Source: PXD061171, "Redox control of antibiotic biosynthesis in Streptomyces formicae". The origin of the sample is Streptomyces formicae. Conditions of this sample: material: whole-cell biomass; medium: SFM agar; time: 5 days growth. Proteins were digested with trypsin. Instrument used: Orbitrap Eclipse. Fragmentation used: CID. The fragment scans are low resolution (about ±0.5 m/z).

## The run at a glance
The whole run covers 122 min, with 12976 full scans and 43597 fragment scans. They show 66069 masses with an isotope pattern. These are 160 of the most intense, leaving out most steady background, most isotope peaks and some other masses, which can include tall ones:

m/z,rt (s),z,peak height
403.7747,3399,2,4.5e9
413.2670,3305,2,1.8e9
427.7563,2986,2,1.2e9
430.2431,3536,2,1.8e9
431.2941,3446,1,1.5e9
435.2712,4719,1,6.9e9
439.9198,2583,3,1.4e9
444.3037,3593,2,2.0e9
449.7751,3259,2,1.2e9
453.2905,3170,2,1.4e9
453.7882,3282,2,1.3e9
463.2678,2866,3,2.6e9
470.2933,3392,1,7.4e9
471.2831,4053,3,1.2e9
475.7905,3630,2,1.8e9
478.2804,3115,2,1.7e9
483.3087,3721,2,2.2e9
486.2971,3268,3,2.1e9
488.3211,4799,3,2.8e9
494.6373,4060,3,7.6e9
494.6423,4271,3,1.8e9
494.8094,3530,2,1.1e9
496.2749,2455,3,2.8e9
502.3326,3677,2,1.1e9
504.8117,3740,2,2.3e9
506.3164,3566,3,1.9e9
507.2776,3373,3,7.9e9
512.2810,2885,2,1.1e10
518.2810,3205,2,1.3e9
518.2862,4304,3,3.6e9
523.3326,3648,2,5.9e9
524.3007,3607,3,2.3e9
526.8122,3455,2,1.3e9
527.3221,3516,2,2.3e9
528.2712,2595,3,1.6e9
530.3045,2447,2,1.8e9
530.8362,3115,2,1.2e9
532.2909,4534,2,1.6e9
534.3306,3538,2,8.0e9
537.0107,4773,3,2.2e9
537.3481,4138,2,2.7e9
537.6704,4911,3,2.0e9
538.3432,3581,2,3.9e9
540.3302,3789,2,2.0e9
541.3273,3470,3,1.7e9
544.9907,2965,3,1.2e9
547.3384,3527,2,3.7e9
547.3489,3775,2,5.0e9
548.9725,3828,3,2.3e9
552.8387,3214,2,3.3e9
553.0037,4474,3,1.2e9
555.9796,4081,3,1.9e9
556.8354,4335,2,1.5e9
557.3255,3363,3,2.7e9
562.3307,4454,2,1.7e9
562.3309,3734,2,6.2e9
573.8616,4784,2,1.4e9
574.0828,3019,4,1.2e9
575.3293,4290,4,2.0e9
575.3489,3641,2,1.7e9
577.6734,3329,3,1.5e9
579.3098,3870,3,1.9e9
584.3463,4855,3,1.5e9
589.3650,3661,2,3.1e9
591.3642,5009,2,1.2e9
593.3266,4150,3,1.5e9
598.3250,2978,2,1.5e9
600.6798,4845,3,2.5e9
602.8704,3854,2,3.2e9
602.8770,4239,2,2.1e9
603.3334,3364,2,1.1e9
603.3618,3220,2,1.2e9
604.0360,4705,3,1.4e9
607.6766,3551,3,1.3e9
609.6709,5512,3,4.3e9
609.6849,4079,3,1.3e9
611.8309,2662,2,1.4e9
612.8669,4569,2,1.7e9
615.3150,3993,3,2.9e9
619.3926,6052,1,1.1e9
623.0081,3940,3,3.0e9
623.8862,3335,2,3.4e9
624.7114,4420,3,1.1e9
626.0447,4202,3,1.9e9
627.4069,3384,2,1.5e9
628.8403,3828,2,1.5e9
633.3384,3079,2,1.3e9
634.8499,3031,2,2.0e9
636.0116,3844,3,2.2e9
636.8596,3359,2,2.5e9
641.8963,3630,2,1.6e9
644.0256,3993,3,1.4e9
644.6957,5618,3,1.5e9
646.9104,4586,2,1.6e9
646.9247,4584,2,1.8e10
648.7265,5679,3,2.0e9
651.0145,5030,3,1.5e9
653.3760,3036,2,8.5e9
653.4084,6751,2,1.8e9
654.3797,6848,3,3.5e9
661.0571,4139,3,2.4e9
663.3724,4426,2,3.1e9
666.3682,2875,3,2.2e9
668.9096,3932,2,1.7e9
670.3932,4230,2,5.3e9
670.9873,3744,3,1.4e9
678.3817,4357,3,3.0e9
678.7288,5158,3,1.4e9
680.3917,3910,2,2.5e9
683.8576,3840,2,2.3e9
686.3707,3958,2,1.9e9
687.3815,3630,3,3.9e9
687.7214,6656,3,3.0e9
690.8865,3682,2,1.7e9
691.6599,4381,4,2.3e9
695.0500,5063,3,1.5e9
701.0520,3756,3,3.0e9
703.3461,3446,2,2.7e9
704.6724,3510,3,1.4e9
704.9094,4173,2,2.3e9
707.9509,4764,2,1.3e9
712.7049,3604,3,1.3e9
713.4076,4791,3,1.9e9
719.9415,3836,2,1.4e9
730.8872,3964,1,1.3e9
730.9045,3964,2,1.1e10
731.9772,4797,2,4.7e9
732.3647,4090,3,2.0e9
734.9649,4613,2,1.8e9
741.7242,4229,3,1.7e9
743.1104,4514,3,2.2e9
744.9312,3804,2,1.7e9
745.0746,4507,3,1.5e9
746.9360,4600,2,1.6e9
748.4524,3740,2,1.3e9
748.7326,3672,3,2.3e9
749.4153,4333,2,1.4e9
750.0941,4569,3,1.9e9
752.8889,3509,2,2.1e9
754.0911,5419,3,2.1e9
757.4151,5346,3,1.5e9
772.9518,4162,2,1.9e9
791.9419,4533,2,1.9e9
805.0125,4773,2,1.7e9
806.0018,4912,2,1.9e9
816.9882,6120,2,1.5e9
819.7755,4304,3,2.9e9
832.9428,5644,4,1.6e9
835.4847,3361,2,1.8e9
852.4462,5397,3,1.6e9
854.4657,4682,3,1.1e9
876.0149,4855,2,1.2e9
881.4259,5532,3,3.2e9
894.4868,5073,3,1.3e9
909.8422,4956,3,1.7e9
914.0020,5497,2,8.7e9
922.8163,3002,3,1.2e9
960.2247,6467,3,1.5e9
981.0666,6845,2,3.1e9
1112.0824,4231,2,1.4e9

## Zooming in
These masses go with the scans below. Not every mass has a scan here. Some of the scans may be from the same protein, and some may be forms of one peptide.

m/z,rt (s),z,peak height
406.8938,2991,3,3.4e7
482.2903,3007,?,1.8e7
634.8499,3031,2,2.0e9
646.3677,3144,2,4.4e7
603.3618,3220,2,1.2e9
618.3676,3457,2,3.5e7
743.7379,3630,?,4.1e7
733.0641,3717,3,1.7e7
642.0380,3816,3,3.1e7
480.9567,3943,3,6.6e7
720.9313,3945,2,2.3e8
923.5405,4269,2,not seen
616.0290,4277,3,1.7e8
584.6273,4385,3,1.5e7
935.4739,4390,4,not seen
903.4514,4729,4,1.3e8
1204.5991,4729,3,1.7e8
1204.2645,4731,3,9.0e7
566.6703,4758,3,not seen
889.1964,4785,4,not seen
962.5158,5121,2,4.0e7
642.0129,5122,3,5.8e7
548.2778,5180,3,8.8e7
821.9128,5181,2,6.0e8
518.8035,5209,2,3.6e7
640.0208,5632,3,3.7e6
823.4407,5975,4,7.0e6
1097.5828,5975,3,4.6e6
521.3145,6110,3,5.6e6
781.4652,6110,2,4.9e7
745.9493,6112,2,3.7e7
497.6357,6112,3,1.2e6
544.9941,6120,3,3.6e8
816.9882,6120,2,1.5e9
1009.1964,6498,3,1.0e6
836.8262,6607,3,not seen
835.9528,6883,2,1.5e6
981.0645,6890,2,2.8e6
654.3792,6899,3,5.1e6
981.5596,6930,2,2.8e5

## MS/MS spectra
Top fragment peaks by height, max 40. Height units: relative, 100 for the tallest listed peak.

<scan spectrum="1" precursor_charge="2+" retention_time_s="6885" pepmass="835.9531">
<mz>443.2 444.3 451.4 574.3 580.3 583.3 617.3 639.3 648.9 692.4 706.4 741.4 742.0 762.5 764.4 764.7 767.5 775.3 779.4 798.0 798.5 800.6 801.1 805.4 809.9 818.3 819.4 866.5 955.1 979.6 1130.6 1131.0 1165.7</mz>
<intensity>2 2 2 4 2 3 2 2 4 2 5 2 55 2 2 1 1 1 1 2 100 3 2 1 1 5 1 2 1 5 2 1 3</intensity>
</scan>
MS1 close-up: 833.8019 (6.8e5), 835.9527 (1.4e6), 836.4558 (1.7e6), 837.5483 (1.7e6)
Fragment assignments:
* 692.4 = y7
* 866.5 = b5
* 979.6 = b6
* 1165.7 = b8
Rank 1: (tmtpro)-LDAYVISVMDALG [90%]

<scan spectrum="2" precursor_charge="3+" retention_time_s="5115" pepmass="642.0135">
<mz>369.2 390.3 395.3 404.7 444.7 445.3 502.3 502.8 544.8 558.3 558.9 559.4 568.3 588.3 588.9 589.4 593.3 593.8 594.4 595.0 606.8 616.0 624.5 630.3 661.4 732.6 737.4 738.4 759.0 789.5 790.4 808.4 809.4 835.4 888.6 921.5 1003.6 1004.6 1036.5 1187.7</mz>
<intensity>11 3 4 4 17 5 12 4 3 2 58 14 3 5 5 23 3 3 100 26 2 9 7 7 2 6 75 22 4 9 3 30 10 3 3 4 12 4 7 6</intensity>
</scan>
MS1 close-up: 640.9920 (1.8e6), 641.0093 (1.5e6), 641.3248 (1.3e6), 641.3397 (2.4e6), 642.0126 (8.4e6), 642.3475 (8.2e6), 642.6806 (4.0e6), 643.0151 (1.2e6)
Fragment assignments:
* 390.3 = y4
* 737.4 = y7
* 369.2 = y7²⁺
* 808.4 = y8
* 404.7 = y8²⁺
* 921.5 = y9
* 1036.5 = y10
* 568.3 = y11²⁺
* 661.4 = b3
* 732.6 = b4
* 789.5 = b5
* 888.6 = b6
* 444.7 = b6²⁺
* 1003.6 = b7
* 502.3 = b7²⁺
* 558.9 = b8²⁺
* 1187.7 = b9
* 594.4 = b9²⁺
* 759.0 = b12-H2O²⁺
* 738.4 = y7+i
* 809.4 = y8+i
* 1004.6 = b7+i
Rank 1: (tmtpro)-GLWAGVDIAPSYGTGR [99%]

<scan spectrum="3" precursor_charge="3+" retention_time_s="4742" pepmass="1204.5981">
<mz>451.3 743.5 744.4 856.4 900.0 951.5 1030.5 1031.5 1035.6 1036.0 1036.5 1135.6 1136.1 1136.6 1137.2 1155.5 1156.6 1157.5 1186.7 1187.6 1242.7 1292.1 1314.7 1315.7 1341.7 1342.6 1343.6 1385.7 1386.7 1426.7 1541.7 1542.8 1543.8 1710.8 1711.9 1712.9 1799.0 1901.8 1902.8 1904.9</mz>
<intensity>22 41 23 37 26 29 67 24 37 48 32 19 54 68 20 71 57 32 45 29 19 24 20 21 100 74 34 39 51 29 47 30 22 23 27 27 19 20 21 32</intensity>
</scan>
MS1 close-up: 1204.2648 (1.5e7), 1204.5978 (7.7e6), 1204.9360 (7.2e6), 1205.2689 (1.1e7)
Fragment assignments:
* 451.3 = y1
* 743.5 = y3
* 1030.5 = y6
* 1186.7 = y8
* 1314.7 = y9
* 1385.7 = y10
* 1710.8 = y13
* 856.4 = y13²⁺
* 1036.0 = y17²⁺
* 1136.1 = y19²⁺
* 1386.7 = y24²⁺
* 1155.5 = b9
* 1242.7 = b10
* 1341.7 = b11
* 1541.7 = b13
* 951.5 = b17²⁺
* 744.4 = y3+i
* 1031.5 = y6+i
* 1156.6 = b9+i
* 1187.6 = y8+i
* 1342.6 = b11+i
* 1542.8 = b13+i
* 1711.9 = y13+i
Rank 1: (tmtpro)-GFDGASC(cam)GVSVSIGSQSPDIAQGVDTAYEK(tmtpro) selected as M+1 [60%]; alternatively (tmtpro)-GFDGASC(cam)GVSVSIGSQSPDIAQ(deam)GVDTAYEK(tmtpro) [20%]; alternatively another sequence or form [20%]

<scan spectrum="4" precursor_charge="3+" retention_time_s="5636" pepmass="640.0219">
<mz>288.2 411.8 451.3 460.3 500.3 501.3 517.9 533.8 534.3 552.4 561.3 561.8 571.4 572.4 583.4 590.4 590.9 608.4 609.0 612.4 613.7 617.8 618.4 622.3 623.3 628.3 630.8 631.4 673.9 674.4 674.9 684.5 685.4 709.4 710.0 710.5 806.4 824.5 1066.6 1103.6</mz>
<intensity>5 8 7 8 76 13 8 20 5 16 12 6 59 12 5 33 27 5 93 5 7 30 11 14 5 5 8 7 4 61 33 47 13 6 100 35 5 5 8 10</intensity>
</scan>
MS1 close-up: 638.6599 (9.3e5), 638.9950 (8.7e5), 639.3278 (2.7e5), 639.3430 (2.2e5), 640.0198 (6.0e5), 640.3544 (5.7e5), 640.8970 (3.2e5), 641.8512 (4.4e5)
Fragment assignments:
* 288.2 = y2
* 500.3 = y4
* 571.4 = y5
* 684.5 = y6
* 806.4 = b5
* 517.9 = b7²⁺
* 561.3 = b8²⁺
* 617.8 = b9²⁺
* 674.4 = b10²⁺
* 710.0 = b11²⁺
* 1103.6 = b8-H2O
* 552.4 = b8-H2O²⁺
* 609.0 = b9-H2O²⁺
* 501.3 = y4+i
* 572.4 = y5+i
* 685.4 = y6+i
Rank 1: (tmtpro)-ASDIDLDSLLAPDIR [90%]

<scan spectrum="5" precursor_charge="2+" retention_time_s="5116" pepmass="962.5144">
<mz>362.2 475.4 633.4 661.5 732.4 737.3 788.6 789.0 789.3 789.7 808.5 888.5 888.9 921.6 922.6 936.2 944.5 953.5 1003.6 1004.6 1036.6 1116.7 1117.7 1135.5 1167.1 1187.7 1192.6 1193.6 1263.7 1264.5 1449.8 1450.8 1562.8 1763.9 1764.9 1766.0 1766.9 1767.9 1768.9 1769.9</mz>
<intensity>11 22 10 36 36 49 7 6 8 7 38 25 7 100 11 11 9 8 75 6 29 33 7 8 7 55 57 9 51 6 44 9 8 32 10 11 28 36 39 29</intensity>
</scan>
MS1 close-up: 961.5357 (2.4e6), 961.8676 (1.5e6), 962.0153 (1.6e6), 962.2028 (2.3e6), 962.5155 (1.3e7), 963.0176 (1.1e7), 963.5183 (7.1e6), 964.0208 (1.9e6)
Same neutral mass as scan 2, at another charge and at about the same time. Recurring here: scan 2's b5, b6, b7, b9, y7, y8, y9 and y10.
Fragment assignments:
* 737.3 = y7
* 808.5 = y8
* 921.6 = y9
* 1036.6 = y10
* 1135.5 = y11
* 1192.6 = y12
* 1263.7 = y13
* 1449.8 = y14
* 1562.8 = y15
* 362.2 = b1
* 475.4 = b2
* 661.5 = b3
* 732.4 = b4
* 789.3 = b5
* 888.5 = b6
* 1003.6 = b7
* 1116.7 = b8
* 1187.7 = b9
* 633.4 = a3
* 953.5 = p-H2O²⁺
* 922.6 = y9+i
* 1004.6 = b7+i
* 1193.6 = y12+i
* 1264.5 = y13+i
* 1450.8 = y14+i
Rank 1: (tmtpro)-GLWAGVDIAPSYGTGR [99%]

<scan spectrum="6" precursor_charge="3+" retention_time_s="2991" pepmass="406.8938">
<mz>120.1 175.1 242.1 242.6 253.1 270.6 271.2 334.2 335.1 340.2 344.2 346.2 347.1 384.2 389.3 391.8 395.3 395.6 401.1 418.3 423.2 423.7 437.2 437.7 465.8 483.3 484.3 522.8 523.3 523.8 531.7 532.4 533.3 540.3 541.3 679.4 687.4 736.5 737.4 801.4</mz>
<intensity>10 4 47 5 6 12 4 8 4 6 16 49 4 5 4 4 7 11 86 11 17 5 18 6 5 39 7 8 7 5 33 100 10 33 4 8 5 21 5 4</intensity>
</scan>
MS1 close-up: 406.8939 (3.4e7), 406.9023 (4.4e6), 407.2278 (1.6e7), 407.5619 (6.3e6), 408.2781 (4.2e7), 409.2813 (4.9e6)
Fragment assignments:
* 175.1 = y1
* 346.2 = y3
* 483.3 = y4
* 242.1 = y4²⁺
* 540.3 = y5
* 270.6 = y5²⁺
* 687.4 = y6
* 344.2 = y6²⁺
* 801.4 = y7
* 418.3 = b1
* 532.4 = b2
* 679.4 = b3
* 736.5 = b4
* 437.2 = b5²⁺
* 465.8 = b6²⁺
* 522.8 = b7²⁺
* 120.1 = F immonium
* 484.3 = y4+i
* 533.3 = b2+i
* 541.3 = y5+i
* 737.4 = b4+i
Rank 1: (tmtpro)-LNFGHGNR [99%]

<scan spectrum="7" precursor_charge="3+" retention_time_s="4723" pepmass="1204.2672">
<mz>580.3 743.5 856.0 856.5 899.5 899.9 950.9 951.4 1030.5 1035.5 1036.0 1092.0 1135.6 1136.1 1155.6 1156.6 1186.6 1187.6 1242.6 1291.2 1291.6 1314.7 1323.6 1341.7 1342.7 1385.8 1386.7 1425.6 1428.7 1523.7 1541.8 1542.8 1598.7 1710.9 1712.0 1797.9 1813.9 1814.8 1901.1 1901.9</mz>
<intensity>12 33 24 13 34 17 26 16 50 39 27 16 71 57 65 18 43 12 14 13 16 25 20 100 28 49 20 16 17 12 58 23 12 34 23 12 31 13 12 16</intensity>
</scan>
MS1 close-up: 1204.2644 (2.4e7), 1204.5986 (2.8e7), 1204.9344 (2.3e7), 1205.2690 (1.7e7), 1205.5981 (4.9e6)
Fragment assignments:
* 580.3 = y2
* 743.5 = y3
* 1030.5 = y6
* 1186.6 = y8
* 1314.7 = y9
* 1385.8 = y10
* 1710.9 = y13
* 856.0 = y13²⁺
* 1797.9 = y14
* 899.5 = y14²⁺
* 1035.5 = y17²⁺
* 1092.0 = y18²⁺
* 1135.6 = y19²⁺
* 1155.6 = b9
* 1242.6 = b10
* 1341.7 = b11
* 1428.7 = b12
* 1541.8 = b13
* 1598.7 = b14
* 1813.9 = b16
* 950.9 = b17²⁺
* 1291.6 = b24²⁺
* 1323.6 = b11-H2O
* 1523.7 = b13-H2O
* 1425.6 = b27-H2O²⁺
* 1156.6 = b9+i
* 1187.6 = y8+i
* 1342.7 = b11+i
* 1542.8 = b13+i
* 1712.0 = y13+i
* 1814.8 = b16+i
Rank 1: (tmtpro)-GFDGASC(cam)GVSVSIGSQSPDIAQGVDTAYEK(tmtpro) [99%]

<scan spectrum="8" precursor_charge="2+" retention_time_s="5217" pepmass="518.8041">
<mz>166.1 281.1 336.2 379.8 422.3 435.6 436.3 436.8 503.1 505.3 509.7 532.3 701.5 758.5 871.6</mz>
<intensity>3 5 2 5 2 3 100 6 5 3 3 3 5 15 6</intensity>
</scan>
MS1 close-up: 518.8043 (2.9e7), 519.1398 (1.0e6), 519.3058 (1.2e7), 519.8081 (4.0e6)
Fragment assignments:
* 166.1 = y1
* 336.2 = y3
* 532.3 = y5
* 505.3 = b2
* 701.5 = b4
* 758.5 = b5
* 871.6 = b6
* 509.7 = p-H2O²⁺
Rank 1: (tmtpro)-AEPVGLF [99%]

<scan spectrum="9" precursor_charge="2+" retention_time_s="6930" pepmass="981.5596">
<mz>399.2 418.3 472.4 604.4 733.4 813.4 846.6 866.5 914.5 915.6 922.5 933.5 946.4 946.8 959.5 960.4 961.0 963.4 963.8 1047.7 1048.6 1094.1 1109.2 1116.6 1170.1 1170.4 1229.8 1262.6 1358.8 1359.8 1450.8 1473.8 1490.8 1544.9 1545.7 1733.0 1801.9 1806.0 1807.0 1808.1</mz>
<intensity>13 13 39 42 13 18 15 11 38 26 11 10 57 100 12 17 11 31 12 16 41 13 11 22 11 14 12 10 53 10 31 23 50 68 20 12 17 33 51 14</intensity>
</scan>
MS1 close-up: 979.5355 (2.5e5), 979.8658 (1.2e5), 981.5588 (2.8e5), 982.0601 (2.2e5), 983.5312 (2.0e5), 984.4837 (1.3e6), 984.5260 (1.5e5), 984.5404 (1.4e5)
Fragment assignments:
* 472.4 = y4
* 914.5 = y8
* 1116.6 = y10
* 1229.8 = y11
* 1358.8 = y12
* 1473.8 = y13
* 1544.9 = y14
* 418.3 = b1
* 604.4 = b3
* 733.4 = b4
* 846.6 = b5
* 933.5 = b6
* 1048.6 = b7
* 1262.6 = b9
* 1490.8 = b11
* 915.6 = y8+i
* 1359.8 = y12+i
* 1545.7 = y14+i
Rank 1: (tmtpro)-IADQ(deam)ISDTILDALLR [99%]

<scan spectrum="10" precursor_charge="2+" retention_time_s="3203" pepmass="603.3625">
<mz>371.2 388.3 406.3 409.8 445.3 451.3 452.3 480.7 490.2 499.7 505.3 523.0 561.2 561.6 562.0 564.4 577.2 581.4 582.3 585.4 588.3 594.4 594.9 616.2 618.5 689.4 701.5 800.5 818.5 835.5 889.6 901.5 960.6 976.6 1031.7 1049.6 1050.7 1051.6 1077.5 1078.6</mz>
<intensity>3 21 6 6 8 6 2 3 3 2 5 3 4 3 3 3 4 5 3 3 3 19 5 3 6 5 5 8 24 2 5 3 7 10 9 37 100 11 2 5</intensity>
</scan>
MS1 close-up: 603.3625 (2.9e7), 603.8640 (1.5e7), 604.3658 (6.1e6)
Fragment assignments:
* 388.3 = y4
* 588.3 = y6
* 701.5 = y7
* 800.5 = y8
* 406.3 = b1
* 505.3 = b2
* 618.5 = b3
* 689.4 = b4
* 818.5 = b5
* 889.6 = b6
* 960.6 = b7
* 1031.7 = b8
* 371.2 = y4-NH3
* 594.4 = p-H2O²⁺
Rank 1: (tmtpro)-TVIAEAAAR [99%]

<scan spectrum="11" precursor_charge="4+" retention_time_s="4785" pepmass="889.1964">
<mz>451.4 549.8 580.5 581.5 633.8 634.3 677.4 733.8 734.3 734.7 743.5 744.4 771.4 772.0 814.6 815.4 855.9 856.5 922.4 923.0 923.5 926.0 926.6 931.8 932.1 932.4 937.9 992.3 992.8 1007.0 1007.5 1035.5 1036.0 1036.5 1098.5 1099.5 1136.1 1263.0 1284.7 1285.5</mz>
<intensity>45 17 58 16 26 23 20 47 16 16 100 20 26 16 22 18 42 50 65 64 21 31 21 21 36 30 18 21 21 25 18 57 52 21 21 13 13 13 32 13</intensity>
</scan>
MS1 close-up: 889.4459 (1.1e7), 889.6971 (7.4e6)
Compared with scan 7, the neutral mass is about 57.02 Da lighter. Shared peaks include that scan's y2, y3, y13²⁺ and y17²⁺. Shifted by that mass, divided by the ion's charge: that scan's b9 to 1098.5 (b8 here), b11 to 1284.7 (b10 here), b17²⁺ to 922.4 (b16²⁺ here), b24²⁺ to 1263.0 (b23²⁺ here).
Fragment assignments:
* 451.4 = y1
* 580.5 = y2
* 743.5 = y3
* 814.6 = y4
* 855.9 = y13²⁺
* 1007.0 = y16²⁺
* 1035.5 = y17²⁺
* 1098.5 = b8
* 1284.7 = b10
* 771.4 = b13²⁺
* 922.4 = b16²⁺
* 1263.0 = b23²⁺
* 677.4 = b4-H2O
* 581.5 = y2+i
* 744.4 = y3+i
* 1099.5 = b8+i
* 1285.5 = b10+i
Rank 1: (tmtpro)-FDGASC(cam)GVSVSIGSQSPDIAQGVDTAYEK(tmtpro) [90%]

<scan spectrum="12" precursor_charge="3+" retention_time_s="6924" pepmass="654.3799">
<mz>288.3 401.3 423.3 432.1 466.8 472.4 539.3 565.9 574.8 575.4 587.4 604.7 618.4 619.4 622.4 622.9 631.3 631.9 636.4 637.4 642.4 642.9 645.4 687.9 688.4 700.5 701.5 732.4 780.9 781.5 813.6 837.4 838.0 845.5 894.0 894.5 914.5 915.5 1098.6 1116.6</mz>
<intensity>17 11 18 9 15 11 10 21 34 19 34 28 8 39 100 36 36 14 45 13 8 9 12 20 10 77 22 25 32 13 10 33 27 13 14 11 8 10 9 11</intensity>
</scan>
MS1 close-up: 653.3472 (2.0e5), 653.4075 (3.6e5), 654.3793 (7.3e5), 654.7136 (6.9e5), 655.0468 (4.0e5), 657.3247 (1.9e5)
Fragment assignments:
* 288.3 = y2
* 401.3 = y3
* 472.4 = y4
* 587.4 = y5
* 700.5 = y6
* 813.6 = y7
* 1116.6 = y10
* 732.4 = b4
* 845.5 = b5
* 423.3 = b5²⁺
* 466.8 = b6²⁺
* 574.8 = b8²⁺
* 631.3 = b9²⁺
* 687.9 = b10²⁺
* 780.9 = b12²⁺
* 837.4 = b13²⁺
* 894.0 = b14²⁺
* 915.5 = b6-NH3
* 565.9 = b8-H2O²⁺
* 622.4 = b9-H2O²⁺
* 914.5 = y8 or b6-H2O
* 701.5 = y6+i
Rank 1: (tmtpro)-IADQISDTILDALLR [99%]

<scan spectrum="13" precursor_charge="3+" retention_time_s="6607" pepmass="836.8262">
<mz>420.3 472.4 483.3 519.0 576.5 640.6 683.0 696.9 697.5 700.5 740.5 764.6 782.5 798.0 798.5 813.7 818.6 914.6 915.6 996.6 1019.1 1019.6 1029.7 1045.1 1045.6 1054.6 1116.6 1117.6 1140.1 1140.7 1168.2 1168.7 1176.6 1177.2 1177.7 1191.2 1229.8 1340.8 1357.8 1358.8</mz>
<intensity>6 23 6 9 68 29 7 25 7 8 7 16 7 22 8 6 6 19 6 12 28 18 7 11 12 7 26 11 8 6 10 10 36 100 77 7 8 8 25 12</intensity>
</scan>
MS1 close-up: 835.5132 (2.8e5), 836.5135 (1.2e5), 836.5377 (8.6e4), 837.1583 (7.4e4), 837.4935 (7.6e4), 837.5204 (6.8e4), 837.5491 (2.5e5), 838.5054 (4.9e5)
Relative to scan 12, the neutral mass is about 547.34 Da heavier. Recurring here: scan 12's y4, y6, y7 and y10. Moved by the same mass, divided by the ion's charge: scan 12's b5²⁺ to 696.9 (b7²⁺ here), b6²⁺ to 740.5 (b8²⁺ here), b12²⁺ to 1054.6 (b14²⁺ here).
Fragment assignments:
* 472.4 = y4
* 700.5 = y6
* 813.7 = y7
* 914.6 = y8
* 1029.7 = y9
* 1116.6 = y10
* 1229.8 = y11
* 1357.8 = y12
* 1045.1 = y16²⁺
* 420.3 = b1
* 483.3 = b3²⁺
* 519.0 = b4²⁺
* 576.5 = b5²⁺
* 640.6 = b6²⁺
* 696.9 = b7²⁺
* 740.5 = b8²⁺
* 798.0 = b9²⁺
* 1019.1 = b13²⁺
* 1054.6 = b14²⁺
* 1340.8 = y12-NH3
* 915.6 = y8+i
* 1117.6 = y10+i
* 1358.8 = y12+i
Rank 1: (tmtpro)-DK(tmtpro)IADQISDTILDALLR [99%]

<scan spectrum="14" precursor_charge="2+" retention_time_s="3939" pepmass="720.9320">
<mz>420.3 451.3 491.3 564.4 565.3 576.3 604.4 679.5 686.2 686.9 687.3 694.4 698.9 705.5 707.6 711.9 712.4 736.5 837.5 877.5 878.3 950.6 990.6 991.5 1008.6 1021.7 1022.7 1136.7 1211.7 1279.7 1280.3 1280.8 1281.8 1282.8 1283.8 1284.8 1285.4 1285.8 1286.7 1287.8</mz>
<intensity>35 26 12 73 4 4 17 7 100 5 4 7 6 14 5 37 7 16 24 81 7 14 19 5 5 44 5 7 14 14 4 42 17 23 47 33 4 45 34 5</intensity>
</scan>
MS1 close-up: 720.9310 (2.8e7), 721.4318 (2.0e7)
Fragment assignments:
* 451.3 = y1
* 564.4 = y2
* 679.5 = y3
* 736.5 = y4
* 837.5 = y5
* 950.6 = y6
* 1021.7 = y7
* 420.3 = b1
* 491.3 = b2
* 604.4 = b3
* 705.5 = b4
* 877.5 = b6
* 990.6 = b7
* 576.3 = a3
* 711.9 = p-H2O²⁺
* 565.3 = y2+i
* 878.3 = b6+i
* 991.5 = b7+i
* 1022.7 = y7+i
Rank 1: (tmtpro)-DALTGDLK(tmtpro) [99%]

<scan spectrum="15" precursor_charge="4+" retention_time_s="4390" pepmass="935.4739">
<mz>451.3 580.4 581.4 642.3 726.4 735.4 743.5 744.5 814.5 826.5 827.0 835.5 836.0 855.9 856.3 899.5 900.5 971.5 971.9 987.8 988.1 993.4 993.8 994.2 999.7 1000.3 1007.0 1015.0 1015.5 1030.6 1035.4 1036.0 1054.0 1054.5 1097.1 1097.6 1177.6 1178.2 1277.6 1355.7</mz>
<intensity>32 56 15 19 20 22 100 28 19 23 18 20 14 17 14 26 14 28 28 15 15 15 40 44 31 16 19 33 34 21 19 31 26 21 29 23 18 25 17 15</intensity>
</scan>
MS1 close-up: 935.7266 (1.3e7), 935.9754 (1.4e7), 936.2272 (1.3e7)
Against scan 7, this peptide measures about 128.09 Da heavier. Recurring here: scan 7's y2, y3, y6 and y14²⁺. Shifted by that mass, divided by the ion's charge: that scan's b17²⁺ to 1015.0 (b18²⁺ here).
Fragment assignments:
* 451.3 = y1
* 580.4 = y2
* 743.5 = y3
* 814.5 = y4
* 1030.6 = y6
* 899.5 = y14²⁺
* 1007.0 = y16²⁺
* 1036.0 = y17²⁺
* 642.3 = b10²⁺
* 835.5 = b14²⁺
* 971.9 = b17²⁺
* 1015.0 = b18²⁺
* 1177.6 = b21²⁺
* 1277.6 = b23²⁺
* 726.4 = y3-NH3
* 1054.5 = b19-H2O²⁺
* 735.4 = b4-NH3 or b12²⁺
* 581.4 = y2+i
* 744.5 = y3+i
Rank 1: K(tmtpro)GFDGASC(cam)GVSVSIGSQSPDIAQGVDTAYEK(tmtpro) [60%]; alternatively (tmtpro)-KGFDGASC(cam)GVSVSIGSQSPDIAQGVDTAYEK(tmtpro) [25%]

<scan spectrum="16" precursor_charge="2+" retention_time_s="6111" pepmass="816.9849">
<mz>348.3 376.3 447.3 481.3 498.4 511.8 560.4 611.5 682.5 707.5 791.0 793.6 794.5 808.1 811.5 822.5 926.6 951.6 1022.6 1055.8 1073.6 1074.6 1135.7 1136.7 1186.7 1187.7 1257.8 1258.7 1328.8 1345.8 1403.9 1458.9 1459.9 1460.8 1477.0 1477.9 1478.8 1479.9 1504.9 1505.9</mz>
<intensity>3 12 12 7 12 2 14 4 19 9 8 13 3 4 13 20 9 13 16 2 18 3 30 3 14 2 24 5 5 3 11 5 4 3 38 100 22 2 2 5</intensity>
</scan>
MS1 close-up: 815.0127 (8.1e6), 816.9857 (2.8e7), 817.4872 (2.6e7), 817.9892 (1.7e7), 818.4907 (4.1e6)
Fragment assignments:
* 498.4 = y4
* 611.5 = y5
* 682.5 = y6
* 811.5 = y7
* 926.6 = y8
* 1073.6 = y9
* 1186.7 = y10
* 1257.8 = y11
* 376.3 = b1
* 447.3 = b2
* 560.4 = b3
* 707.5 = b4
* 822.5 = b5
* 951.6 = b6
* 1022.6 = b7
* 1135.7 = b8
* 1345.8 = b10
* 1458.9 = b11
* 481.3 = y4-NH3
* 793.6 = y7-H2O
* 1328.8 = b10-NH3
* 348.3 = a1
* 808.1 = p-H2O²⁺
* 1074.6 = y9+i
* 1136.7 = b8+i
* 1187.7 = y10+i
* 1258.7 = y11+i
* 1459.9 = b11+i
Rank 1: (tmtpro)-AALFDEALPLLR [99%]

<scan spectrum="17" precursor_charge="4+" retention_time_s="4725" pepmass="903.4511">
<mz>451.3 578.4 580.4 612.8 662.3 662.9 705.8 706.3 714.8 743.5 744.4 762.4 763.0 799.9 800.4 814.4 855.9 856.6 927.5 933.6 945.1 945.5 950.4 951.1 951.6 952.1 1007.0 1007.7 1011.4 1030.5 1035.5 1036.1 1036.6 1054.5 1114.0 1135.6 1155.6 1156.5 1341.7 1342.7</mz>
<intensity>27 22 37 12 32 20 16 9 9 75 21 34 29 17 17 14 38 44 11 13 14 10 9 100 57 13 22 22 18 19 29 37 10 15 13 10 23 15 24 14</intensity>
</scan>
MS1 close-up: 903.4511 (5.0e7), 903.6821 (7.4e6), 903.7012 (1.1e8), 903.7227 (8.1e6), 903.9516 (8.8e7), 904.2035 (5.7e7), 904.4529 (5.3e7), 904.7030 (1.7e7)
Same neutral mass as scan 7, in a different charge state and at about the same time. Shared peaks include that scan's b11, b17²⁺, y2, y3, y6, y13²⁺, y17²⁺ and y19²⁺.
Fragment assignments:
* 451.3 = y1
* 580.4 = y2
* 743.5 = y3
* 814.4 = y4
* 1030.5 = y6
* 855.9 = y13²⁺
* 1007.0 = y16²⁺
* 1035.5 = y17²⁺
* 1135.6 = y19²⁺
* 1155.6 = b9
* 578.4 = b9²⁺
* 1341.7 = b11
* 714.8 = b12²⁺
* 799.9 = b14²⁺
* 951.1 = b17²⁺
* 1114.0 = b20²⁺
* 744.4 = y3+i
* 1156.5 = b9+i
* 1342.7 = b11+i
Rank 1: (tmtpro)-GFDGASC(cam)GVSVSIGSQSPDIAQGVDTAYEK(tmtpro) [90%]

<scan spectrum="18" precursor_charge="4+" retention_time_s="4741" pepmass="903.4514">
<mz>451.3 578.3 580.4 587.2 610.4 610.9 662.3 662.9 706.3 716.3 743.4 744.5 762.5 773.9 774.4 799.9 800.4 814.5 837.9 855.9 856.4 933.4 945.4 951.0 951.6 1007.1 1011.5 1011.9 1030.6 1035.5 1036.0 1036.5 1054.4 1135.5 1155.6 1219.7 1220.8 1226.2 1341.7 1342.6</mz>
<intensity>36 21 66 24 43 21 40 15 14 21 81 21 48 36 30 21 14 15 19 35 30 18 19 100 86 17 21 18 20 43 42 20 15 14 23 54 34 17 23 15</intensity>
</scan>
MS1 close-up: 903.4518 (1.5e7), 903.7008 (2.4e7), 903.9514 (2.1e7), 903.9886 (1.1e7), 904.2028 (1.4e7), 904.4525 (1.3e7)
Same precursor as scan 17 and at about the same time. Recurring here: scan 17's y2, y3, y4, y6, y13²⁺, y16²⁺, y17²⁺ and y19²⁺.
Fragment assignments:
* 451.3 = y1
* 580.4 = y2
* 743.4 = y3
* 814.5 = y4
* 1030.6 = y6
* 855.9 = y13²⁺
* 1007.1 = y16²⁺
* 1035.5 = y17²⁺
* 1135.5 = y19²⁺
* 1155.6 = b9
* 578.3 = b9²⁺
* 1341.7 = b11
* 799.9 = b14²⁺
* 951.0 = b17²⁺
* 744.5 = y3+i
* 1342.6 = b11+i
Rank 1: (tmtpro)-GFDGASC(cam)GVSVSIGSQSPDIAQGVDTAYEK(tmtpro) [90%]

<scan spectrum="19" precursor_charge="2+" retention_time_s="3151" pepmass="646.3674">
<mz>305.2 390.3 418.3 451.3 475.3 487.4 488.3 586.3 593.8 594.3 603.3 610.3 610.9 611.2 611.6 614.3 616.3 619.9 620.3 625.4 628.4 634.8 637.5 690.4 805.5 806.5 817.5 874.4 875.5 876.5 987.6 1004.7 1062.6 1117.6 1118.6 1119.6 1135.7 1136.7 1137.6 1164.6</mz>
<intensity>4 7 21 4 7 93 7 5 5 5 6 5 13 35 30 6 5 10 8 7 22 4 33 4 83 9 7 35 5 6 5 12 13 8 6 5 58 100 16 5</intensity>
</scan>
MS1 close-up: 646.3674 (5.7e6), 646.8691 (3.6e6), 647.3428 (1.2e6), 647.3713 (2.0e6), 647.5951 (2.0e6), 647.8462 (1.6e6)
Fragment assignments:
* 487.4 = y4
* 817.5 = y8
* 874.4 = y9
* 418.3 = b1
* 475.3 = b2
* 603.3 = b4
* 690.4 = b5
* 805.5 = b6
* 876.5 = b7
* 1004.7 = b8
* 1117.6 = b9
* 987.6 = b8-NH3
* 390.3 = a1
* 637.5 = p-H2O²⁺
* 488.3 = y4+i
* 806.5 = b6+i
* 875.5 = y9+i
* 1118.6 = b9+i
Rank 1: (tmtpro)-LGGASDAQLR [99%]

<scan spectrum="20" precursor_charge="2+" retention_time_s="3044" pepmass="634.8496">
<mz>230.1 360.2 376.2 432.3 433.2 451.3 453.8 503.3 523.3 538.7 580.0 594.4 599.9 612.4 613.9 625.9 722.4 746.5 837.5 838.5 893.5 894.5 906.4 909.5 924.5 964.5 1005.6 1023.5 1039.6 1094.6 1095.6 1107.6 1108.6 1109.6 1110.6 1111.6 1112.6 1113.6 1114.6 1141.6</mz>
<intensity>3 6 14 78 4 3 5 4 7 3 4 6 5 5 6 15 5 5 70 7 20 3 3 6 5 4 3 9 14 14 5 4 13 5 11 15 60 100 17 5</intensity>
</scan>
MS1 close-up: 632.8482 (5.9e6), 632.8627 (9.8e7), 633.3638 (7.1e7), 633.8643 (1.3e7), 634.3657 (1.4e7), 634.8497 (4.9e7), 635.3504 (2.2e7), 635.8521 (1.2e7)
Fragment assignments:
* 432.3 = y4
* 746.5 = y7
* 893.5 = y8
* 376.2 = b1
* 523.3 = b2
* 594.4 = b3
* 722.4 = b4
* 837.5 = b5
* 924.5 = b6
* 1023.5 = b7
* 1094.6 = b8
* 906.4 = b6-H2O
* 1005.6 = b7-H2O
* 625.9 = p-H2O²⁺
* 433.2 = y4+i
* 838.5 = b5+i
* 894.5 = y8+i
* 1095.6 = b8+i
Rank 1: (tmtpro)-AFAQDSVAR [99%]

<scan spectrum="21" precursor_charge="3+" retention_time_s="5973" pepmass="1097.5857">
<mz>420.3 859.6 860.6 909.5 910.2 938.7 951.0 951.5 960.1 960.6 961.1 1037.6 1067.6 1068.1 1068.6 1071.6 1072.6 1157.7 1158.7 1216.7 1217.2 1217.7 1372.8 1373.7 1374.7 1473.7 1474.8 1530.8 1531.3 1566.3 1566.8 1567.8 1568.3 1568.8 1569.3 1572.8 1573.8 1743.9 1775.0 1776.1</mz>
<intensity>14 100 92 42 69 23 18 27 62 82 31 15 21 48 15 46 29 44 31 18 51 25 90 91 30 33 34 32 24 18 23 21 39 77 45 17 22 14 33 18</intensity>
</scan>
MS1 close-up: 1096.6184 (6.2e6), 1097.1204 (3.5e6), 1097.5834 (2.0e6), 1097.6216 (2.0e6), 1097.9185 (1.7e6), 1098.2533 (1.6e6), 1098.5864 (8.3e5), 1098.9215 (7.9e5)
Fragment assignments:
* 859.6 = y8
* 1071.6 = y10
* 1372.8 = y13
* 1473.7 = y14
* 1572.8 = y15
* 1067.6 = y17²⁺
* 1157.7 = b7
* 909.5 = b10²⁺
* 960.1 = b11²⁺
* 1216.7 = b16²⁺
* 1530.8 = b22²⁺
* 1072.6 = y10+i
* 1158.7 = b7+i
* 1373.7 = y13+i
* 1474.8 = y14+i
Rank 1: (tmtpro)-QFMAFIDK(tmtpro)EVTPGFPDGLTIQDGR [90%]

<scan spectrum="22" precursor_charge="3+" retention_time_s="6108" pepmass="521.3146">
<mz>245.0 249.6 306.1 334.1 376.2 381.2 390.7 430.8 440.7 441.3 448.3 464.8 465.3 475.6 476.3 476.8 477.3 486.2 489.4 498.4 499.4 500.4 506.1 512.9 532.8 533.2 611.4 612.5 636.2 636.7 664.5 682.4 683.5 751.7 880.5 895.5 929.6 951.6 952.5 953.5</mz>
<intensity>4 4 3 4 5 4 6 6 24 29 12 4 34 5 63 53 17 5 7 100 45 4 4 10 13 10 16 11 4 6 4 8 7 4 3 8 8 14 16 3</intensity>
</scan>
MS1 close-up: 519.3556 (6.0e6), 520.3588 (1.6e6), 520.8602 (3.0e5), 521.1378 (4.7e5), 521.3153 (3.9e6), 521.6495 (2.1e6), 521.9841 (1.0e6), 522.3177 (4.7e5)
Relative to scan 16, the neutral mass is about 71.03 Da lighter. The peaks in common include that scan's b1, y4, y5 and y6. Shifted by that mass: scan 16's b3 to 489.4 (b2 here), b6 to 880.5 (b5 here), b7 to 951.6 (b6 here).
Fragment assignments:
* 498.4 = y4
* 611.4 = y5
* 682.4 = y6
* 376.2 = b1
* 489.4 = b2
* 880.5 = b5
* 440.7 = b5²⁺
* 951.6 = b6
* 476.3 = b6²⁺
* 532.8 = b7²⁺
* 499.4 = y4+i
Rank 1: (tmtpro)-ALFDEALPLLR [99%]

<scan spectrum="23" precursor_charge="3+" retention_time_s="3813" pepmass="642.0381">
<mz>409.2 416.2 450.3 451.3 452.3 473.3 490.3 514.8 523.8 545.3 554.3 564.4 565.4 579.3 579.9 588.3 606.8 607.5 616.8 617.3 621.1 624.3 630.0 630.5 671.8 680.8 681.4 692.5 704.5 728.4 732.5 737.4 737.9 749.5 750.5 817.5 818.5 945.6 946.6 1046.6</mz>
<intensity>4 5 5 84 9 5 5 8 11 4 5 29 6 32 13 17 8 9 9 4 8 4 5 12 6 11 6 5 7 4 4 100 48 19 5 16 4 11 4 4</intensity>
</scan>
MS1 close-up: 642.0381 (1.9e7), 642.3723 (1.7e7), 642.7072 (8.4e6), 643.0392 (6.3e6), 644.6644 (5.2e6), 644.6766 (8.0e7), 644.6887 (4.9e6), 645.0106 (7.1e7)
Fragment assignments:
* 451.3 = y1
* 564.4 = y2
* 692.5 = y3
* 749.5 = y4
* 490.3 = y6²⁺
* 554.3 = y7²⁺
* 704.5 = b4
* 817.5 = b5
* 945.6 = b6
* 473.3 = b6²⁺
* 1046.6 = b7
* 523.8 = b7²⁺
* 588.3 = b8²⁺
* 616.8 = b9²⁺
* 680.8 = b10²⁺
* 737.4 = b11²⁺
* 732.5 = y4-NH3
* 514.8 = b7-H2O²⁺
* 579.3 = b8-H2O²⁺
* 728.4 = b11-H2O²⁺
* 452.3 = y1+i
* 565.4 = y2+i
* 750.5 = y4+i
* 818.5 = b5+i
* 946.6 = b6+i
Rank 1: (tmtpro)-VDNAIQTEGQLK(tmtpro) [99%]

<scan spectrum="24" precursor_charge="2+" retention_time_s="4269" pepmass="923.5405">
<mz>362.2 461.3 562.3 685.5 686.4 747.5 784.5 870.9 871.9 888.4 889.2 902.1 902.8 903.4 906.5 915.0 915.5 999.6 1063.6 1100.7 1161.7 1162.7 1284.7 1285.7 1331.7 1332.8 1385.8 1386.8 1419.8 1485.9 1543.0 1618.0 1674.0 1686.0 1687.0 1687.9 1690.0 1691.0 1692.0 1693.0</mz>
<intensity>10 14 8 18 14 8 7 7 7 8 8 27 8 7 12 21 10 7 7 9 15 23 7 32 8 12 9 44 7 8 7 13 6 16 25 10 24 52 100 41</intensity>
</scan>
Fragment assignments:
* 685.5 = y7
* 784.5 = y8
* 1284.7 = y13
* 1385.8 = y14
* 362.2 = b1
* 461.3 = b2
* 562.3 = b3
* 747.5 = b5
* 1161.7 = b9
* 1331.7 = b11
* 915.5 = p-NH3²⁺
Rank 1: (tmtpro)-GVTGQTTLVGLSGPVR [90%]

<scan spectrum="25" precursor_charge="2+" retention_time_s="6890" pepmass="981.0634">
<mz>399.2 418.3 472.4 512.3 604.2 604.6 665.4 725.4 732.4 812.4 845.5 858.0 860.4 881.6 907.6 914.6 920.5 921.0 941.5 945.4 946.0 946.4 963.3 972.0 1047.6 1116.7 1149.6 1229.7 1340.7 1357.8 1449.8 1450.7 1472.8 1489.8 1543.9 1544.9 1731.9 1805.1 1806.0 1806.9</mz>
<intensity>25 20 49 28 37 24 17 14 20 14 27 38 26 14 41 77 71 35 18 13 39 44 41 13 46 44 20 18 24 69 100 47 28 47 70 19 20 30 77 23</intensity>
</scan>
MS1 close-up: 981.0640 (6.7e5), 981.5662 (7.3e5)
The same neutral mass as scan 12, at another charge. Recurring here: that scan's b4, b5, y4 and y10.
Fragment assignments:
* 472.4 = y4
* 914.6 = y8
* 1116.7 = y10
* 1229.7 = y11
* 1357.8 = y12
* 1543.9 = y14
* 418.3 = b1
* 604.2 = b3
* 732.4 = b4
* 845.5 = b5
* 1047.6 = b7
* 1489.8 = b11
* 1340.7 = y12-NH3
* 1472.8 = y13 or b11-NH3
* 972.0 = p-H2O²⁺
* 1544.9 = y14+i
Rank 1: (tmtpro)-IADQISDTILDALLR [99%]

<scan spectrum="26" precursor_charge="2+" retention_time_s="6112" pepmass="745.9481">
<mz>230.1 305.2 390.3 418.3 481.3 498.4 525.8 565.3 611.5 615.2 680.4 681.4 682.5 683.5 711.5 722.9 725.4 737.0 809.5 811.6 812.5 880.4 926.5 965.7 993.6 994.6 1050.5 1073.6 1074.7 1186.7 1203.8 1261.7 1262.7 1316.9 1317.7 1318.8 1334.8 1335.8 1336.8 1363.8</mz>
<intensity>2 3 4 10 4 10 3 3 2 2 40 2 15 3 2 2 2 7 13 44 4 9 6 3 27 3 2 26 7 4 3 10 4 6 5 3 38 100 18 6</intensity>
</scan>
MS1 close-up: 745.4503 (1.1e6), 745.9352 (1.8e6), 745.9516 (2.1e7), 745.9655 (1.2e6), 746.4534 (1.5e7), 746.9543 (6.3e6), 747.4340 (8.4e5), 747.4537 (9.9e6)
Compared with scan 22, the neutral mass is about 71.04 Da lighter. The two peak together, so the shorter may have broken off the longer in the ion source. Recurring here: scan 22's y4, y5 and y6. Moved by the same mass: scan 22's b2 to 418.3 (b1 here), b5 to 809.5 (b4 here), b6 to 880.4 (b5 here).
Fragment assignments:
* 498.4 = y4
* 611.5 = y5
* 682.5 = y6
* 811.6 = y7
* 926.5 = y8
* 1073.6 = y9
* 418.3 = b1
* 565.3 = b2
* 680.4 = b3
* 809.5 = b4
* 880.4 = b5
* 993.6 = b6
* 1203.8 = b8
* 1316.9 = b9
* 481.3 = y4-NH3
* 1186.7 = b8-NH3
* 390.3 = a1
* 737.0 = p-H2O²⁺
* 681.4 = b3+i
* 683.5 = y6+i
* 812.5 = y7+i
* 994.6 = b6+i
* 1074.7 = y9+i
* 1317.7 = b9+i
Rank 1: (tmtpro)-LFDEALPLLR [99%]

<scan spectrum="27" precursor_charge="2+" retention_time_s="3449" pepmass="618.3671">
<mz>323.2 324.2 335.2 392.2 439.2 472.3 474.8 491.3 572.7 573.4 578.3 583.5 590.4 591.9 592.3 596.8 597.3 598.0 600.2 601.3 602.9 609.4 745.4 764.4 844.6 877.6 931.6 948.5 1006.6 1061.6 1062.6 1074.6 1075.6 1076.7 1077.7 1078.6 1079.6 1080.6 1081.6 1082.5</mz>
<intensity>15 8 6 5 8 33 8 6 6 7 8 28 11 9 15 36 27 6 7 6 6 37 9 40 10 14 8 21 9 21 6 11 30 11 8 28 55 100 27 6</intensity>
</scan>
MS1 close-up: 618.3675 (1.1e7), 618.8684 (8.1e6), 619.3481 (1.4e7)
Fragment assignments:
* 472.3 = y4
* 745.4 = y7
* 844.6 = y8
* 392.2 = b1
* 491.3 = b2
* 578.3 = b3
* 764.4 = b5
* 877.6 = b6
* 948.5 = b7
* 1061.6 = b8
* 583.5 = y5-H2O
* 931.6 = b7-NH3
* 609.4 = p-H2O²⁺
* 1062.6 = b8+i
Rank 1: (tmtpro)-SVSGEIAIR [99%]

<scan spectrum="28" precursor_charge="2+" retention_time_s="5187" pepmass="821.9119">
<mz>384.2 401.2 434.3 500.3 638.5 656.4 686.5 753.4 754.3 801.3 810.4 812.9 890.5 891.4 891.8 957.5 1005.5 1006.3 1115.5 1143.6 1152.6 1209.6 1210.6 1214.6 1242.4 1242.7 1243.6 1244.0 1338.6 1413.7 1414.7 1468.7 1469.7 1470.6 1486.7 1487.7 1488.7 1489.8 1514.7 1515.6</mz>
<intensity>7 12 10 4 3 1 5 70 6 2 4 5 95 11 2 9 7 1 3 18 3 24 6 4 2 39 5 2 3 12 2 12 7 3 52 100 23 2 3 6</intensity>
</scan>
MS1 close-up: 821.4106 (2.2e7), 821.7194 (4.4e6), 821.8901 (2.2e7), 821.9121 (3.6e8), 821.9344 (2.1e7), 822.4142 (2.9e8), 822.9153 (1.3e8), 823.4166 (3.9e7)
Fragment assignments:
* 401.2 = y3
* 500.3 = y4
* 686.5 = y5
* 890.5 = y7
* 1005.5 = y8
* 1152.6 = y9
* 1209.6 = y10
* 434.3 = b1
* 638.5 = b3
* 753.4 = b4
* 810.4 = b5
* 957.5 = b6
* 1143.6 = b7
* 1242.7 = b8
* 1468.7 = b10
* 384.2 = y3-NH3
* 1115.5 = a7
* 1214.6 = a8
* 812.9 = p-H2O²⁺
* 754.3 = b4+i
* 891.4 = y7+i
* 1210.6 = y10+i
* 1243.6 = b8+i
* 1469.7 = b10+i
Rank 1: (tmtpro)-EGFDGFWVPER [99%]

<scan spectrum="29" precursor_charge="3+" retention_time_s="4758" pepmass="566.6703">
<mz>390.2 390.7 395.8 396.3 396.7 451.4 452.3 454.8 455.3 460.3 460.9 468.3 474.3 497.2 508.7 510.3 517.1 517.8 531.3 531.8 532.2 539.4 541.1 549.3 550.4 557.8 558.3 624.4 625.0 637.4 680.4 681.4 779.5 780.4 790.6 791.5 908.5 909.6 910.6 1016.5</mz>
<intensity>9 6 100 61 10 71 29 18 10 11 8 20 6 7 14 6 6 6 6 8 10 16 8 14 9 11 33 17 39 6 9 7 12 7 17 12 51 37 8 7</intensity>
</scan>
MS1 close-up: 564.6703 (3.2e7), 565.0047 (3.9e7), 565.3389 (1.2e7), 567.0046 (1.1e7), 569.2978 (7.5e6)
Fragment assignments:
* 451.4 = y1
* 790.6 = y4
* 395.8 = y4²⁺
* 460.3 = y5²⁺
* 680.4 = b3
* 779.5 = b4
* 390.2 = b4²⁺
* 908.5 = b5
* 454.8 = b5²⁺
* 452.3 = y1+i
* 780.4 = b4+i
* 909.6 = b5+i
Rank 1: (tmtpro)-EFVVEPELK(tmtpro) [99%]

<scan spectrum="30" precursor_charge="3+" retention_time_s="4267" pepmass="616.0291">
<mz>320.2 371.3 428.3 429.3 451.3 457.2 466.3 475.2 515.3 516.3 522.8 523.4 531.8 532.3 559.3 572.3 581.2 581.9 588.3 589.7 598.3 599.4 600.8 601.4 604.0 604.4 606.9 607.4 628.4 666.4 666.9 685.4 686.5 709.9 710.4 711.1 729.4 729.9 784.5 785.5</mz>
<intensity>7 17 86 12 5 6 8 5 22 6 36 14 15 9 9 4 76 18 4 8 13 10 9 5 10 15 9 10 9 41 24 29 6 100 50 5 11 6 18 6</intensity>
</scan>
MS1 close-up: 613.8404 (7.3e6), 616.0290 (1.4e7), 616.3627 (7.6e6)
Fragment assignments:
* 371.3 = y3
* 428.3 = y4
* 515.3 = y5
* 628.4 = y6
* 685.4 = y7
* 784.5 = y8
* 531.8 = b8²⁺
* 581.2 = b9²⁺
* 666.4 = b11²⁺
* 709.9 = b12²⁺
* 522.8 = b8-H2O²⁺
* 600.8 = b10-H2O²⁺
* 729.4 = b5-H2O or b13-H2O²⁺
* 429.3 = y4+i
* 516.3 = y5+i
* 686.5 = y7+i
* 785.5 = y8+i
Rank 1: (tmtpro)-GVTGQTTLVGLSGPVR [90%]

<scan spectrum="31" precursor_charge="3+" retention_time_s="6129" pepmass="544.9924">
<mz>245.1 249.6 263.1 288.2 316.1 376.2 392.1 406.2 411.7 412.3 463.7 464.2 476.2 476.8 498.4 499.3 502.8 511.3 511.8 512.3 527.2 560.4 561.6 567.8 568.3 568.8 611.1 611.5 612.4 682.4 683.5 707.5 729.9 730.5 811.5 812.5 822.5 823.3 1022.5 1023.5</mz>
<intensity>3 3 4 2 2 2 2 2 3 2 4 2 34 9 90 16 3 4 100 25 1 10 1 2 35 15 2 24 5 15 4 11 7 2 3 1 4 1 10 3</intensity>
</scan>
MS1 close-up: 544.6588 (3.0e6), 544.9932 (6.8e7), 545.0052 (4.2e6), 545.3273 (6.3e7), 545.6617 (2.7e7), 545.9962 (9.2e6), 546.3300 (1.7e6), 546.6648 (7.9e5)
Same neutral mass as scan 16, in a different charge state and at about the same time. Shared peaks include that scan's b3, b4, b5, b7, y4, y5, y6 and y7.
Fragment assignments:
* 288.2 = y2
* 498.4 = y4
* 249.6 = y4²⁺
* 611.5 = y5
* 682.4 = y6
* 811.5 = y7
* 463.7 = y8²⁺
* 560.4 = b3
* 707.5 = b4
* 822.5 = b5
* 476.2 = b6²⁺
* 1022.5 = b7
* 511.8 = b7²⁺
* 568.3 = b8²⁺
* 729.9 = b11²⁺
* 502.8 = b7-H2O²⁺
* 499.3 = y4+i
* 561.6 = b3+i
* 612.4 = y5+i
* 683.5 = y6+i
* 812.5 = y7+i
* 823.3 = b5+i
* 1023.5 = b7+i
Rank 1: (tmtpro)-AALFDEALPLLR [99%]

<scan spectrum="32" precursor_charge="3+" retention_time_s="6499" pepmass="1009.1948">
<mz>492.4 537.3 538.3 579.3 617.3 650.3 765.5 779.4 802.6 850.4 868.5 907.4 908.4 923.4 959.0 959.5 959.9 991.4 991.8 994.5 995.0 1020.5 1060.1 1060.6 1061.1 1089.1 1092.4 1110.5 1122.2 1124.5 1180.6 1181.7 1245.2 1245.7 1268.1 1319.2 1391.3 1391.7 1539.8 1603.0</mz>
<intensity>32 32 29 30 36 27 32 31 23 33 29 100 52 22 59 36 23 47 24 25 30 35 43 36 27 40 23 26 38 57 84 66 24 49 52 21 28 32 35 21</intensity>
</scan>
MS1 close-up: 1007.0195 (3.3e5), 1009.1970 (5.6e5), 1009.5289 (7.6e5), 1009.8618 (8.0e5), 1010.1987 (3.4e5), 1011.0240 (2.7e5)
Fragment assignments:
* 492.4 = y4
* 579.3 = y5
* 650.3 = y6
* 779.4 = y7
* 850.4 = y8
* 907.4 = y9
* 1020.5 = y10
* 923.4 = y18²⁺
* 959.0 = y19²⁺
* 994.5 = b7
* 1180.6 = b9
* 1060.1 = b18²⁺
* 1124.5 = b20²⁺
* 1268.1 = b23²⁺
* 908.4 = y9+i
* 1181.7 = b9+i
Rank 1: (tmtpro)-STPM(ox)GSLDAPFNPVSLAIGAEASFVAR [90%]

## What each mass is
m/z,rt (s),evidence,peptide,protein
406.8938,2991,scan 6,(tmtpro)-LNFGHGNR,ornithine aminotransferase (A0A291QES3)
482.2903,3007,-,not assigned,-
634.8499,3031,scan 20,(tmtpro)-AFAQDSVAR,"Lipoprotein, putative (A0A291Q681)"
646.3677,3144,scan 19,(tmtpro)-LGGASDAQLR,Oxidoreductase (A0A291QJS7)
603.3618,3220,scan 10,(tmtpro)-TVIAEAAAR,Oxidoreductase (A0A291QJS7)
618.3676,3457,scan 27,(tmtpro)-SVSGEIAIR,DUF4097 domain-containing protein (A0A291QFY3)
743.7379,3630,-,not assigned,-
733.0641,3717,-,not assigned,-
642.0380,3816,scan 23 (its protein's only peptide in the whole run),(tmtpro)-VDNAIQTEGQLK(tmtpro),Serine/threonine-protein kinase PknG (A0A291Q8I0) (rests on one peptide)
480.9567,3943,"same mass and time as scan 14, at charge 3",(tmtpro)-DALTGDLK(tmtpro),"2-oxoglutarate oxidoreductase, beta subunit (A0A291QDI2)"
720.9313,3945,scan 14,(tmtpro)-DALTGDLK(tmtpro),"2-oxoglutarate oxidoreductase, beta subunit (A0A291QDI2)"
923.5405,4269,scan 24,(tmtpro)-GVTGQTTLVGLSGPVR,DUF4097 domain-containing protein (A0A291QFY3)
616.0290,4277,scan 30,(tmtpro)-GVTGQTTLVGLSGPVR,DUF4097 domain-containing protein (A0A291QFY3)
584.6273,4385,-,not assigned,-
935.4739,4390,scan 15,K(tmtpro)GFDGASC(cam)GVSVSIGSQSPDIAQGVDTAYEK(tmtpro) (site uncertain),metK
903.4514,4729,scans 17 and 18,(tmtpro)-GFDGASC(cam)GVSVSIGSQSPDIAQGVDTAYEK(tmtpro),metK
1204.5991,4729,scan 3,(tmtpro)-GFDGASC(cam)GVSVSIGSQSPDIAQGVDTAYEK(tmtpro) selected as M+1 (uncertain),"metK, if the peptide is right"
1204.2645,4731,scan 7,(tmtpro)-GFDGASC(cam)GVSVSIGSQSPDIAQGVDTAYEK(tmtpro),metK
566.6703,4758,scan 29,(tmtpro)-EFVVEPELK(tmtpro),metK
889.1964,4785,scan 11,(tmtpro)-FDGASC(cam)GVSVSIGSQSPDIAQGVDTAYEK(tmtpro),metK
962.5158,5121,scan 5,(tmtpro)-GLWAGVDIAPSYGTGR,ornithine aminotransferase (A0A291QES3)
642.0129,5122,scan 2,(tmtpro)-GLWAGVDIAPSYGTGR,ornithine aminotransferase (A0A291QES3)
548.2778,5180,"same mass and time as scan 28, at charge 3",(tmtpro)-EGFDGFWVPER,Oxidoreductase (A0A291QJS7)
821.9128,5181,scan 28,(tmtpro)-EGFDGFWVPER,Oxidoreductase (A0A291QJS7)
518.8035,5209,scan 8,(tmtpro)-AEPVGLF,metK
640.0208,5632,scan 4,(tmtpro)-ASDIDLDSLLAPDIR,metK
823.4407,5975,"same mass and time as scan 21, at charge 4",(tmtpro)-QFMAFIDK(tmtpro)EVTPGFPDGLTIQDGR,"Lipoprotein, putative (A0A291Q681)"
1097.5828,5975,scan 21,(tmtpro)-QFMAFIDK(tmtpro)EVTPGFPDGLTIQDGR,"Lipoprotein, putative (A0A291Q681)"
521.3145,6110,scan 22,(tmtpro)-ALFDEALPLLR,Oxidoreductase (A0A291QJS7)
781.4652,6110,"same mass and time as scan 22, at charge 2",(tmtpro)-ALFDEALPLLR,Oxidoreductase (A0A291QJS7)
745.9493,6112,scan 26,(tmtpro)-LFDEALPLLR,Oxidoreductase (A0A291QJS7)
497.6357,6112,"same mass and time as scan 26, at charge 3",(tmtpro)-LFDEALPLLR,Oxidoreductase (A0A291QJS7)
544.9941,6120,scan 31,(tmtpro)-AALFDEALPLLR,Oxidoreductase (A0A291QJS7)
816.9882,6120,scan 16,(tmtpro)-AALFDEALPLLR,Oxidoreductase (A0A291QJS7)
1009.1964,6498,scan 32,(tmtpro)-STPM(ox)GSLDAPFNPVSLAIGAEASFVAR,"2-oxoglutarate oxidoreductase, beta subunit (A0A291QDI2)"
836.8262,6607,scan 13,(tmtpro)-DK(tmtpro)IADQISDTILDALLR,metK
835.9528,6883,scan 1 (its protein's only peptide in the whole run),(tmtpro)-LDAYVISVMDALG,Aminoglycoside phosphotransferase domain-containing protein (A0A291Q0V7) (rests on one peptide)
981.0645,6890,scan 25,(tmtpro)-IADQISDTILDALLR,metK
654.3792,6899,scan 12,(tmtpro)-IADQISDTILDALLR,metK
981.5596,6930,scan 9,(tmtpro)-IADQ(deam)ISDTILDALLR,metK

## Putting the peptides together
- Scans 2, 5 and 6: 2 peptides of ornithine aminotransferase (KY5_4935c, A0A291QES3). These scans cover residues 65-72 and 352-367 of its 413 residues.
- Scans 4, 7, 8, 9, 11, 12, 13, 15, 17, 18, 25 and 29: 8 peptides of S-adenosylmethionine synthase (metK, A0A291Q450). These scans cover residues 17-33, 83-113, 201-224 and 323-329 of its 402 residues. Scan 3 may belong here too.
- Scans 10, 16, 19, 22, 26, 28 and 31: 6 peptides of Oxidoreductase (KY5_6677, A0A291QJS7). These scans cover residues 34-44, 123-134, 169-178 and 203-211 of its 315 residues.
- Scans 14 and 32: 2 peptides of 2-oxoglutarate oxidoreductase, beta subunit (KY5_4743c, A0A291QDI2). These scans cover residues 169-195 and 269-276 of its 363 residues.
- Scans 20 and 21: 2 peptides of Lipoprotein, putative (KY5_1926, A0A291Q681). These scans cover residues 78-101 and 145-153 of its 162 residues.
- Scans 24, 27 and 30: 2 peptides of DUF4097 domain-containing protein (KY5_5408c, A0A291QFY3). These scans cover residues 120-135 and 197-205 of its 313 residues.